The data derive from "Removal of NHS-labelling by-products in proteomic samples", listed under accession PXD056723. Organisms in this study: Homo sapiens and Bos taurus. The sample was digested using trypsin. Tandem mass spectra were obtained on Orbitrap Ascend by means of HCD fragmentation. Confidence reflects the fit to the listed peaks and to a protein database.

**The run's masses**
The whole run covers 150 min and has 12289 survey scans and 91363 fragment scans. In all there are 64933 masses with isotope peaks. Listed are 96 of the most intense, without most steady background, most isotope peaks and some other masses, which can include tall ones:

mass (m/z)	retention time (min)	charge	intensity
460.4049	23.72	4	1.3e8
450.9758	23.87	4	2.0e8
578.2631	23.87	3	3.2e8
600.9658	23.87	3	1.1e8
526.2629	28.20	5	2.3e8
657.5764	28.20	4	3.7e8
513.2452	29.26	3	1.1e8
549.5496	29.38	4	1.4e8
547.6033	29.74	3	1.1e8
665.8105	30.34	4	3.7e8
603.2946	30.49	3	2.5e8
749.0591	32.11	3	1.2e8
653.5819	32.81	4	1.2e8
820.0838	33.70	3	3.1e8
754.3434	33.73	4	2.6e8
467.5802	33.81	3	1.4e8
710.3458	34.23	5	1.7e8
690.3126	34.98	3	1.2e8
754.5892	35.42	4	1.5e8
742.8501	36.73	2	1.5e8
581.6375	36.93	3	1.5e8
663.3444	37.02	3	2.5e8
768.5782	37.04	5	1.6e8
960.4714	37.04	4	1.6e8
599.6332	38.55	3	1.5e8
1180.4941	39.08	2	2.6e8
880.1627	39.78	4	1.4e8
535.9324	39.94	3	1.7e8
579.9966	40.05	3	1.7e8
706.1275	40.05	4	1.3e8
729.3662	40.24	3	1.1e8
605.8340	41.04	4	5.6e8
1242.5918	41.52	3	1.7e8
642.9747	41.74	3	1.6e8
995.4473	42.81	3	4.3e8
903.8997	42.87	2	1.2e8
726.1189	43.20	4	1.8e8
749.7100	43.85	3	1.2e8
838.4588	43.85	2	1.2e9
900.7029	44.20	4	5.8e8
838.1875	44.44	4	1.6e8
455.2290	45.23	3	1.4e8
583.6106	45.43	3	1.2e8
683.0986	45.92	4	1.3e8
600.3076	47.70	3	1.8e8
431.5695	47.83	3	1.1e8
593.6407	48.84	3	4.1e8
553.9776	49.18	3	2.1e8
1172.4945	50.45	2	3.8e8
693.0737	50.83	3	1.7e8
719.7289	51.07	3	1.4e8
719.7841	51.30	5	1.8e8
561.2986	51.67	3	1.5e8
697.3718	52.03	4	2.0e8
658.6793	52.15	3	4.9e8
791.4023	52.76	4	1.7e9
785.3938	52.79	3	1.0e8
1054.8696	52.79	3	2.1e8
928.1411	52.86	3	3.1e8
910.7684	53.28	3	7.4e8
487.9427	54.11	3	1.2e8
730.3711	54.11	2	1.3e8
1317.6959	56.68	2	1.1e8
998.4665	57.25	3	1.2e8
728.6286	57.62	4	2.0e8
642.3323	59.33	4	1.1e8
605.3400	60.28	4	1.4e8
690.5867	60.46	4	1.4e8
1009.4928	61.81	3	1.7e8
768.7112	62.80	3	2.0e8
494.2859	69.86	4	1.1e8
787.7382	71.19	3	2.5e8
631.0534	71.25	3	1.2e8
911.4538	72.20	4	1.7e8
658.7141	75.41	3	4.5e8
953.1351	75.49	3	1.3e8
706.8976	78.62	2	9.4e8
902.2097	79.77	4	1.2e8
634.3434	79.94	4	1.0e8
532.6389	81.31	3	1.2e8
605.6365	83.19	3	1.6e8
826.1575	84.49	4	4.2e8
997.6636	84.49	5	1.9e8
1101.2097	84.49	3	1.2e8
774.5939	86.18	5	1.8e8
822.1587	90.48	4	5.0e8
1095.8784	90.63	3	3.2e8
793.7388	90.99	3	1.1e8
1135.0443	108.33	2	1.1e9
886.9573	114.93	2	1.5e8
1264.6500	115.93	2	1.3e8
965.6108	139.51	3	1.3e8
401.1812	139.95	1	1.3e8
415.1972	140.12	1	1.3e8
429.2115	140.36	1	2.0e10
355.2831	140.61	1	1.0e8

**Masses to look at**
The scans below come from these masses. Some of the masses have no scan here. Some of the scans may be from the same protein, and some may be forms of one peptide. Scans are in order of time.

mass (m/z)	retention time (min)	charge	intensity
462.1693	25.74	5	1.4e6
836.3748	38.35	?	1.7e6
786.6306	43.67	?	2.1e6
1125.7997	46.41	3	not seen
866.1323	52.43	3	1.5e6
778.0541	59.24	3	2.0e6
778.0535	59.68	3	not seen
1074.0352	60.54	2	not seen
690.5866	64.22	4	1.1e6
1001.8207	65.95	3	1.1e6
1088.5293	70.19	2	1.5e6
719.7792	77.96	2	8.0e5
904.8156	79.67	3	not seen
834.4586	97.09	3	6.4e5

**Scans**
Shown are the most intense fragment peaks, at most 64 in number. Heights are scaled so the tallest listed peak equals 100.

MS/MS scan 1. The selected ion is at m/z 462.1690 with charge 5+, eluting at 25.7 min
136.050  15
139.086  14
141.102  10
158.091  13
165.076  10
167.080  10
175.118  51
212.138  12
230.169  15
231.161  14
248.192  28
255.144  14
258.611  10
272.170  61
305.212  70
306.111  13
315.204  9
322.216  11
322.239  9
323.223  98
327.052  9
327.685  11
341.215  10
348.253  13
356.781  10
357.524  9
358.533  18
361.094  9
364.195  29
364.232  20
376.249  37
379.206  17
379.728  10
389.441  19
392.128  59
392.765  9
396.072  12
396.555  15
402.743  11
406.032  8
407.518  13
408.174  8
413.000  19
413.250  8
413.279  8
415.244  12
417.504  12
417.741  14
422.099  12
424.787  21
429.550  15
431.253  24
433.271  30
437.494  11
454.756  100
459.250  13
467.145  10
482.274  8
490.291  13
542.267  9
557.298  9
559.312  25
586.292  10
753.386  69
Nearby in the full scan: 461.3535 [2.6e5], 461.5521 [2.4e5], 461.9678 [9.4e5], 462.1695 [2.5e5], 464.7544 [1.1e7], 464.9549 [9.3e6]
Identified fragments: none made
Best match: none found

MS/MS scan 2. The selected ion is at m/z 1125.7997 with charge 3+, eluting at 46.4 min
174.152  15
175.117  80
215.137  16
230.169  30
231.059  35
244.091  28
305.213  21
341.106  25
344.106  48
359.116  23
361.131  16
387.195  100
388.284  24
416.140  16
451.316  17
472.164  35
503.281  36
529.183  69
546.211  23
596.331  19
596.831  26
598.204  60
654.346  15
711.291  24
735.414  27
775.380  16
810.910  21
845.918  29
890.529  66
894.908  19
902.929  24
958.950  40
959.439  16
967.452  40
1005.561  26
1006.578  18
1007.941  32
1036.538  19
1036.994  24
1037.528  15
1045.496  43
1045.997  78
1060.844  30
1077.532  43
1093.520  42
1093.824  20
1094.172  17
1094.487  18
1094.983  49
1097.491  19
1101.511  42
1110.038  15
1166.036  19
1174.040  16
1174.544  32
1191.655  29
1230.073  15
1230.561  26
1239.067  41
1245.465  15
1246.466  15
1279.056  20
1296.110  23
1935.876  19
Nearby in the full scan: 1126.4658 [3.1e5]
Identified fragments: 175.117 y1 +R, 387.195 y3 +PD, 890.529 y5 +AK[+304.2071], 1005.561 y6 +D, 503.281 y6++, 1191.655 y8 +SV, 596.331 y8++, 775.380 y11++ +NED, 810.910 y12++ +A, 1094.487 y17++, 344.106 b3 +[+42.0106]-ADD, 472.164 b4 +Q, 529.183 b5 +G, 1245.465 b11, 902.929 y14-H3PO4++, 967.452 y15-H3PO4++, 1045.496 y17-H3PO4++, 1174.040 y19-H3PO4++, 359.116 DDQ internal, 416.140 DDQG internal, 305.213 whole tag, 596.831 y8++ isotope, 1045.997 y17-H3PO4++ isotope, 1174.544 y19-H3PO4++ isotope, 1246.466 b11 isotope
Best match: [+42.0106]-ADDQGC[+57.0215]IEEQGVEDS[+79.9663]ANEDSVDAK[+304.2071]PDR, probability 99%
Source protein: Caspase-7 (CASP7, P55210)

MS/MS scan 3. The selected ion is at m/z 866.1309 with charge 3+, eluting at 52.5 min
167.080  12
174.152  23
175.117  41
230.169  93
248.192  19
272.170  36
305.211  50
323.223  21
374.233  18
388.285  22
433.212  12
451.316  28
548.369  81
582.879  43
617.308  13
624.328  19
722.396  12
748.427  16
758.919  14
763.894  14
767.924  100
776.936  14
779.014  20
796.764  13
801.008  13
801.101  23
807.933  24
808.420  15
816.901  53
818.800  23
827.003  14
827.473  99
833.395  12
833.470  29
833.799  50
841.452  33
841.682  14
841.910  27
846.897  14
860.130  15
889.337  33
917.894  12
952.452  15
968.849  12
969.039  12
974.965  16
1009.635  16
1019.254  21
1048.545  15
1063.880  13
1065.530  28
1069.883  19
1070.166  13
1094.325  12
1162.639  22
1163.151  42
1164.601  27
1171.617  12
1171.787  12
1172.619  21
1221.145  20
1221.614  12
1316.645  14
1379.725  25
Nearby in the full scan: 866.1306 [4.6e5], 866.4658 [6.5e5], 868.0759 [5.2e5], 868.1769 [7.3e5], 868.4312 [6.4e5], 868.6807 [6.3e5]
Identified fragments: 451.316 y1 +K[+304.2071], 548.369 y2 +P, 582.879 y5++ +PSK[+304.2071], 952.452 b6, 1065.530 b7 +L, 1164.601 b8 +V, 833.470 prec-H3PO4+++, 860.130 prec-H2O+++, 305.211 whole tag, 833.799 prec-H3PO4+++ isotope
Best match: [+304.2071]-SESQESLVTS[+79.9663]PSK[+304.2071]PK[+304.2071], probability 80%; alternatively [+304.2071]-SESQESLVT[+79.9663]SPSK[+304.2071]PK[+304.2071], probability 10%
The peaks do not settle the modification site.
Source protein: Putative Polycomb group protein ASXL2 (ASXL2, Q76L83)

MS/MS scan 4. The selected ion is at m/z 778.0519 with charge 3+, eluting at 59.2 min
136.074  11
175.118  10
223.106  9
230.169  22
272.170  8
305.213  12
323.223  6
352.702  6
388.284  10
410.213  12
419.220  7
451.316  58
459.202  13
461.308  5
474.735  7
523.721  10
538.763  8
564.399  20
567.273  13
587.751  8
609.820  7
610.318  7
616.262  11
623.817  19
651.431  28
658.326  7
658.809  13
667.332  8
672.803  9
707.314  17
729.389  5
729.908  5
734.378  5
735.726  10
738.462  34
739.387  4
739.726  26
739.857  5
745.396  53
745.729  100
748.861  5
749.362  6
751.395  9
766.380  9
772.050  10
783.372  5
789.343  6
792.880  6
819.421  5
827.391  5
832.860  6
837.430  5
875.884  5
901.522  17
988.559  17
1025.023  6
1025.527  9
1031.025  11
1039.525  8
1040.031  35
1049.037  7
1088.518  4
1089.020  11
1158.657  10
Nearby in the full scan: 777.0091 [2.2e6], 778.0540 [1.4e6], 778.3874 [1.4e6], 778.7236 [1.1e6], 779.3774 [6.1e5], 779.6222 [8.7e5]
Identified fragments: 451.316 y1 +K[+304.2071], 564.399 y2 +L, 651.431 y3 +S, 738.462 y4 +S, 901.522 y5 +Y, 988.559 y6 +S, 1158.657 y8 +GL, 461.308 b1 +[+304.2071]-R, 459.202 b5++, 523.721 b6++ +E, 587.751 b7++ +Q, 616.262 b8++ +G, 672.803 b9++ +L, 352.702 b4-H3PO4++, 819.421 b5-H3PO4, 410.213 b5-H3PO4++, 474.735 b6-H3PO4++, 538.763 b7-H3PO4++, 567.273 b8-H3PO4++, 623.817 b9-H3PO4++, 667.332 b10-H3PO4++, 707.314 b10-H2O++, 748.861 b11-H3PO4++, 789.343 b11-NH3++, 832.860 b12-NH3++, 875.884 b13-H2O++, 745.396 prec-H3PO4+++, 772.050 prec-H2O+++, 136.074 Imm-Y, 305.213 whole tag, 745.729 prec-H3PO4+++ isotope, 749.362 b11-H3PO4++ isotope
Best match: [+304.2071]-RSSS[+79.9663]DEQGLSYSSLK[+304.2071], probability 45%; alternatively [+304.2071]-RSS[+79.9663]SDEQGLSYSSLK[+304.2071], probability 30%; alternatively [+304.2071]-RS[+79.9663]SSDEQGLSYSSLK[+304.2071], probability 25%
The peaks do not settle the modification site.
Source protein: Interleukin-1 receptor accessory protein (IL1RAP, Q9NPH3)

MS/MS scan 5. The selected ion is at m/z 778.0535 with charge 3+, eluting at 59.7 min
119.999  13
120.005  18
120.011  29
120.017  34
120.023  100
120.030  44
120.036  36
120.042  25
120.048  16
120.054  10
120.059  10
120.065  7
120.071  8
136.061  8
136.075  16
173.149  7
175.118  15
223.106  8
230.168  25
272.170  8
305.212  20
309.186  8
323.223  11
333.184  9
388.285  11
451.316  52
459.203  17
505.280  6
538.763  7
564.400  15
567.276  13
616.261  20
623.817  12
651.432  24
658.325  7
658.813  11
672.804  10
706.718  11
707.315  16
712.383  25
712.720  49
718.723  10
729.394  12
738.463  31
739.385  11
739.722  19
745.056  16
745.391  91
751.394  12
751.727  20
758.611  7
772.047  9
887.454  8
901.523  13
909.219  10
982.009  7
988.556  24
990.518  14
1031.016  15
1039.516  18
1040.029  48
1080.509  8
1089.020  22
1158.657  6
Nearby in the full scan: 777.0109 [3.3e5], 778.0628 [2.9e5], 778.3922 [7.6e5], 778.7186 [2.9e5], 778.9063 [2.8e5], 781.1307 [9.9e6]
Identified fragments: 451.316 y1 +K[+304.2071], 564.400 y2 +L, 651.432 y3 +S, 738.463 y4 +S, 901.523 y5 +Y, 988.556 y6 +S, 1158.657 y8 +GL, 459.203 b5++, 616.261 b8++ +EQG, 672.804 b9++ +L, 309.186 b3-H3PO4++, 538.763 b7-H3PO4++, 567.276 b8-H3PO4++, 623.817 b9-H3PO4++, 707.315 b10-H2O++, 745.391 prec-H3PO4+++, 772.047 prec-H2O+++, 136.075 Imm-Y, 305.212 whole tag
Best match: [+304.2071]-RSS[+79.9663]SDEQGLSYSSLK[+304.2071], probability 55%; alternatively [+304.2071]-RS[+79.9663]SSDEQGLSYSSLK[+304.2071], probability 35%; alternatively [+304.2071]-RSSS[+79.9663]DEQGLSYSSLK[+304.2071], probability 5%
The peaks do not settle the modification site.
Source protein: Interleukin-1 receptor accessory protein (IL1RAP, Q9NPH3)

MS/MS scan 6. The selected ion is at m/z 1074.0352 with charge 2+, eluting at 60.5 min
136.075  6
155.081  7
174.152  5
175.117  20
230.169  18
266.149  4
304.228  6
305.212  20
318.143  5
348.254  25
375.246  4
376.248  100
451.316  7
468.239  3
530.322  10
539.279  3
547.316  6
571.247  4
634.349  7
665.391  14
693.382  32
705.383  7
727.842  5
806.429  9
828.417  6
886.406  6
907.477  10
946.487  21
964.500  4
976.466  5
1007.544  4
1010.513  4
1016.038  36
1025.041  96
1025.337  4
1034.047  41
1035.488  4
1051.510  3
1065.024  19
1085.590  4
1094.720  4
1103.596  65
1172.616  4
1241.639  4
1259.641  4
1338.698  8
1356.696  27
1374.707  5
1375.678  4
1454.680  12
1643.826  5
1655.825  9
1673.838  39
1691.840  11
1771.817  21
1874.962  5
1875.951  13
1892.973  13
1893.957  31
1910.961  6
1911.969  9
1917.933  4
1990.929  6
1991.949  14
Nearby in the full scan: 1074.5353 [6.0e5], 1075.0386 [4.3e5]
Identified fragments: 175.117 y1 +R, 547.316 y5, 634.349 y6 +S, 705.383 y7 +A, 806.429 y8 +T, 907.477 y9 +T, 1103.596 y11 +PV, 1454.680 y14 +PSS[+79.9663], 727.842 y14++, 1771.817 y17 +PGY, 886.406 y17++, 376.248 b1 +[+304.2071]-A, 530.322 b3 +PG, 693.382 b4 +Y, 1085.590 y11-H2O, 1172.616 y12-H3PO4, 1259.641 y13-H3PO4, 1356.696 y14-H3PO4, 1673.838 y17-H3PO4, 946.487 b7-H3PO4, 1874.962 b17-H3PO4, 348.254 a1, 665.391 a4, 1025.041 prec-H3PO4++, 1065.024 prec-H2O++, 155.081 PG internal, 318.143 PGY internal, 136.075 Imm-Y, 305.212 whole tag
Best match: [+304.2071]-APGYPSS[+79.9663]PVTTASGTTLR, probability 95%; alternatively [+304.2071]-APGYPS[+79.9663]SPVTTASGTTLR, probability 5%
The peaks do not settle the modification site.
Source protein: Chromodomain-helicase-DNA-binding protein 8 (CHD8, Q9HCK8)

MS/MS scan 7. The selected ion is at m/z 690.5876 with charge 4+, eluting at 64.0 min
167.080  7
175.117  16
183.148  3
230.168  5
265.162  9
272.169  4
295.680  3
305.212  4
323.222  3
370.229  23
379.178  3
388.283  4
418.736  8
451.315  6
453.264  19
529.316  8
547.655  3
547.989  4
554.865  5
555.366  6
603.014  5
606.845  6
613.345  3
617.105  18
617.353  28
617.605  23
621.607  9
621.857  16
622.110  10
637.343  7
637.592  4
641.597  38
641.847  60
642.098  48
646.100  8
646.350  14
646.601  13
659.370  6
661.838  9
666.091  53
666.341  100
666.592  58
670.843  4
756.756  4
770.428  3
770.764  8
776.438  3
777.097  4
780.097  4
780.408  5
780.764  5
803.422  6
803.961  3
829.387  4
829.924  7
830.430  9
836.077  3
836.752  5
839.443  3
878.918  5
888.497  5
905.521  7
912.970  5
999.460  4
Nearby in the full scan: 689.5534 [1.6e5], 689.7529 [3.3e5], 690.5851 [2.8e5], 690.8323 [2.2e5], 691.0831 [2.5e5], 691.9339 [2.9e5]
Identified fragments: none made
Best match: no peptide assigned

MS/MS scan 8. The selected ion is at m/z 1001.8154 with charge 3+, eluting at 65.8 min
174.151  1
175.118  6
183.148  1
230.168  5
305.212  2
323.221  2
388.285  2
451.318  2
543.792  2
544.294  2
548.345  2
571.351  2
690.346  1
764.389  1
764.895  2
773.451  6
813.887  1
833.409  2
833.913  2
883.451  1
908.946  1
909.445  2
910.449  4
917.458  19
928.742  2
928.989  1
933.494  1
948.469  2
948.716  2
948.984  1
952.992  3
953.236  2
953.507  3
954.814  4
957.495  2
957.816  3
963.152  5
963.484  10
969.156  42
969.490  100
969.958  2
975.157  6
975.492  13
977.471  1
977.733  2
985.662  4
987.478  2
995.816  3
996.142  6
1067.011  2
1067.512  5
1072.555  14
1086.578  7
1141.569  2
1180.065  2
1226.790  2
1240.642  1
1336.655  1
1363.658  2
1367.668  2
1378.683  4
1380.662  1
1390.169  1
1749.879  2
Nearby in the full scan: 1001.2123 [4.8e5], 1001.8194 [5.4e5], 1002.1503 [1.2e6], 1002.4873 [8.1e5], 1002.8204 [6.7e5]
Identified fragments: 175.118 y1 +R, 571.351 y5, 773.451 y7 +TT, 975.492 y9 +SD, 1072.555 y10 +P, 548.345 b2 +[+304.2071]-SR, 1086.578 b7, 543.792 b7++, 1378.683 b9 +YE, 833.409 b11++ +MR, 957.495 y9-H2O, 1141.569 y11-H3PO4, 1240.642 y12-H3PO4, 764.389 y14-H3PO4++, 910.449 y16-H3PO4++, 917.458 b13-H3PO4++, 1067.011 b16-H3PO4++, 969.156 prec-H3PO4+++, 995.816 prec-H2O+++, 996.142 prec-NH3+++, 305.212 whole tag, 544.294 b7++ isotope, 764.895 y14-H3PO4++ isotope, 833.913 b11++ isotope, 969.490 prec-H3PO4+++ isotope, 1067.512 b16-H3PO4++ isotope
Best match: [+304.2071]-SRPTPQDYEMRVS[+79.9663]PSDTTPLVSR, probability 90%
Source protein: Chromodomain-helicase-DNA-binding protein 8 (CHD8, Q9HCK8)

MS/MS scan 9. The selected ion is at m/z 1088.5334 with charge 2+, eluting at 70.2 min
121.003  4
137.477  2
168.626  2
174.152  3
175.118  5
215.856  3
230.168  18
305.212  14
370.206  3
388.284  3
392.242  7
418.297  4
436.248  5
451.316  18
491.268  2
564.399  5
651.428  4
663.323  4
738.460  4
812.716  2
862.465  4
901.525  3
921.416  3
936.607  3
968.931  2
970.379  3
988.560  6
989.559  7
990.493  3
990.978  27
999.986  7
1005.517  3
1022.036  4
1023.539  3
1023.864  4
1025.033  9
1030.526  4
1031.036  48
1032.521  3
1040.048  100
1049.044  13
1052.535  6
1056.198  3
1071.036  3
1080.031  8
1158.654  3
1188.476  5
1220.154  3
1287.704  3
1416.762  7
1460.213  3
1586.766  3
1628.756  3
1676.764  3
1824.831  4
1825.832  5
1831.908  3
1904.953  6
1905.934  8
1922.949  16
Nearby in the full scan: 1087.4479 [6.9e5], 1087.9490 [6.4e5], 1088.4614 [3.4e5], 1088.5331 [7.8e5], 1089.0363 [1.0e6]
Identified fragments: 451.316 y1 +K[+304.2071], 564.399 y2 +L, 651.428 y3 +S, 738.460 y4 +S, 901.525 y5 +Y, 988.560 y6 +S, 1158.654 y8 +GL, 392.242 b1 +[+304.2071]-S, 663.323 b4-H3PO4, 305.212 whole tag, 989.559 y6 isotope
Best match: [+304.2071]-SSS[+79.9663]DEQGLSYSSLK[+304.2071], probability 60%; alternatively [+304.2071]-SS[+79.9663]SDEQGLSYSSLK[+304.2071], probability 30%
The peaks do not settle the modification site.
Source protein: Interleukin-1 receptor accessory protein (IL1RAP, Q9NPH3)

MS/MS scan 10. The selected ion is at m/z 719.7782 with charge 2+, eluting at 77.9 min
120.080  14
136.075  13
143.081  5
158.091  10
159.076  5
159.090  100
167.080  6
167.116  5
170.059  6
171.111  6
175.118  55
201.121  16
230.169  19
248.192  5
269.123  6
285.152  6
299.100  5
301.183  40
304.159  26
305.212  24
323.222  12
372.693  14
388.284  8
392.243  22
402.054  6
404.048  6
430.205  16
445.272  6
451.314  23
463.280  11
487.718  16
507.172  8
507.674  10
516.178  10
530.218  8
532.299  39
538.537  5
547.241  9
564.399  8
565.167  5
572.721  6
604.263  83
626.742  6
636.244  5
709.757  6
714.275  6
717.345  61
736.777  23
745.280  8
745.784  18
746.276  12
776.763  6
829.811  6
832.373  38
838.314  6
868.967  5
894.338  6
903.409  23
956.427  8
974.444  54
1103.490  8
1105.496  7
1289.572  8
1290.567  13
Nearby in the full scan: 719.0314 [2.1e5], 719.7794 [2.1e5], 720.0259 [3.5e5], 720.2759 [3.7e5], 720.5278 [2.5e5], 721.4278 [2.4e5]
Identified fragments: none made
Best match: unidentified

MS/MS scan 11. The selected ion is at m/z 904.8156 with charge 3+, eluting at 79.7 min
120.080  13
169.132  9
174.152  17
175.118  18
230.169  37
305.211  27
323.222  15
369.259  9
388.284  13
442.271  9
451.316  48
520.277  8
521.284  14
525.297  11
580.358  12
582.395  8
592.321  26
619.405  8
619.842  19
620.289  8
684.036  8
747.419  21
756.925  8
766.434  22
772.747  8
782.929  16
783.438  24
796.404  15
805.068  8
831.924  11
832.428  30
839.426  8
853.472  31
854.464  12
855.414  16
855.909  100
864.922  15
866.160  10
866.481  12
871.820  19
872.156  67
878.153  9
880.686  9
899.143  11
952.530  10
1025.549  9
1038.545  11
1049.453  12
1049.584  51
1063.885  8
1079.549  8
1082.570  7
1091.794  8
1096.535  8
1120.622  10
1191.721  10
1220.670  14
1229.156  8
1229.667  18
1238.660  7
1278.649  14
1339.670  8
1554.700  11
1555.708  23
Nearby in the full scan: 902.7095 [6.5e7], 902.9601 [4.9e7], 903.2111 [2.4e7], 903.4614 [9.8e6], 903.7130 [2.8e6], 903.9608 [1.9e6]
Identified fragments: 451.316 y1 +K[+304.2071], 580.358 y2 +E, 766.434 y3 +W, 853.472 y4 +S, 952.530 y5 +V, 1049.584 y6 +P, 525.297 y6++, 1120.622 y7 +A, 369.259 b1++ +[+304.2071]-K[+304.2071], 796.404 b8++, 831.924 b9++ +A, 747.419 b8-H3PO4++, 871.820 prec-H3PO4+++, 305.211 whole tag, 832.428 b9++ isotope, 872.156 prec-H3PO4+++ isotope
Best match: [+304.2071]-K[+304.2071]SSLT[+79.9663]QEEAPVSWEK[+304.2071] picked at isotope +1, probability 45%; alternatively [+304.2071]-K[+304.2071]SS[+79.9663]LTQEEAPVSWEK[+304.2071] picked at isotope +1, probability 35%; alternatively [+304.2071]-K[+304.2071]S[+79.9663]SLTQEEAPVSWEK[+304.2071] picked at isotope +1, probability 15%
The peaks do not settle the modification site.
Source protein: Putative Polycomb group protein ASXL2 (ASXL2, Q76L83)

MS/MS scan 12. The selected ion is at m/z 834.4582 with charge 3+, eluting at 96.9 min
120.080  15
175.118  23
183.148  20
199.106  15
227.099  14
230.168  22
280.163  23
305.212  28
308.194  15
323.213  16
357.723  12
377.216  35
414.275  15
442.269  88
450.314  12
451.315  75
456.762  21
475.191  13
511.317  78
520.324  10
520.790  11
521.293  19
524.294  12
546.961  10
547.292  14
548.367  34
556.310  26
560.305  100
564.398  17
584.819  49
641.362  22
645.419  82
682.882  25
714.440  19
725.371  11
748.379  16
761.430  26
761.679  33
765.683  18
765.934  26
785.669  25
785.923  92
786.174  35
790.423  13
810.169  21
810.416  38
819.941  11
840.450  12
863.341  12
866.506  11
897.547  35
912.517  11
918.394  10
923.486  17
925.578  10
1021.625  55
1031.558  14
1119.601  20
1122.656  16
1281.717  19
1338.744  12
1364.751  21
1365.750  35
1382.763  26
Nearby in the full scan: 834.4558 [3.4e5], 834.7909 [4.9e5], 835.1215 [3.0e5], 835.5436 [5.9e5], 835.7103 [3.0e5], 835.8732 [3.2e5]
Identified fragments: 451.315 y1 +K[+304.2071], 548.367 y2 +P, 645.419 y3 +P, 323.213 y3++, 1119.601 y7, 560.305 y7++, 442.269 b1 +[+304.2071]-H, 912.517 b5, 456.762 b5++, 520.790 b6++ +Q, 556.310 b7++ +A, 584.819 b8++ +G, 1281.717 b9 +L, 641.362 b9++, 1382.763 b10 +T, 714.440 y4-H3PO4, 357.723 y4-H3PO4++, 1021.625 y7-H3PO4, 511.317 y7-H3PO4++, 1364.751 b10-H2O, 682.882 b10-H2O++, 414.275 a1, 199.106 TP internal, 308.194 PPL internal, 475.191 PPLS[+79.9663] internal, 305.212 whole tag
Best match: [+304.2071]-HPPLYQAGLTPPLS[+79.9663]PPK[+304.2071], probability 99%
Source protein: Proline-rich protein 12 (PRR12, Q9ULL5)

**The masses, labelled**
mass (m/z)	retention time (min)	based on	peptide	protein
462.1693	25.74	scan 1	no label	-
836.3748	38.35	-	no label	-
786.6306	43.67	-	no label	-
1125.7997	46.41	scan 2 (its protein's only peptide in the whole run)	[+42.0106]-ADDQGC[+57.0215]IEEQGVEDS[+79.9663]ANEDSVDAK[+304.2071]PDR	CASP7 (rests on one peptide)
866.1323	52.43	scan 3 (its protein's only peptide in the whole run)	[+304.2071]-SESQESLVTS[+79.9663]PSK[+304.2071]PK[+304.2071] (site uncertain)	ASXL2 (rests on one peptide)
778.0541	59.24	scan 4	[+304.2071]-RSSS[+79.9663]DEQGLSYSSLK[+304.2071] (site uncertain)	IL1RAP
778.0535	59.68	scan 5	[+304.2071]-RSS[+79.9663]SDEQGLSYSSLK[+304.2071] (site uncertain)	IL1RAP
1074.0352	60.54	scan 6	[+304.2071]-APGYPSS[+79.9663]PVTTASGTTLR (site uncertain)	CHD8
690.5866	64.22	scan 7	no label	-
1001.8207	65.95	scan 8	[+304.2071]-SRPTPQDYEMRVS[+79.9663]PSDTTPLVSR	CHD8
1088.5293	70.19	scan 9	[+304.2071]-SSS[+79.9663]DEQGLSYSSLK[+304.2071] (site uncertain)	IL1RAP
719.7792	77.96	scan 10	no label	-
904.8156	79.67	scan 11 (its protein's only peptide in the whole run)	[+304.2071]-K[+304.2071]SSLT[+79.9663]QEEAPVSWEK[+304.2071] picked at isotope +1 (site uncertain)	ASXL2 (rests on one peptide)
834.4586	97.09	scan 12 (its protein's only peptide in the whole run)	[+304.2071]-HPPLYQAGLTPPLS[+79.9663]PPK[+304.2071]	PRR12 (rests on one peptide)

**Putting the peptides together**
- Scans 3 and 11: 2 peptides of Putative Polycomb group protein ASXL2 (ASXL2, Q76L83). These scans cover residues 515-529 and 569-583 of its 1435 residues.
- Scans 4, 5 and 9: 2 peptides of Interleukin-1 receptor accessory protein (IL1RAP, Q9NPH3). These scans cover residues 554-568 of its 570 residues.
- Scans 6 and 8: 2 peptides of Chromodomain-helicase-DNA-binding protein 8 (CHD8, Q9HCK8). These scans cover residues 2034-2056 and 2513-2530 of its 2581 residues.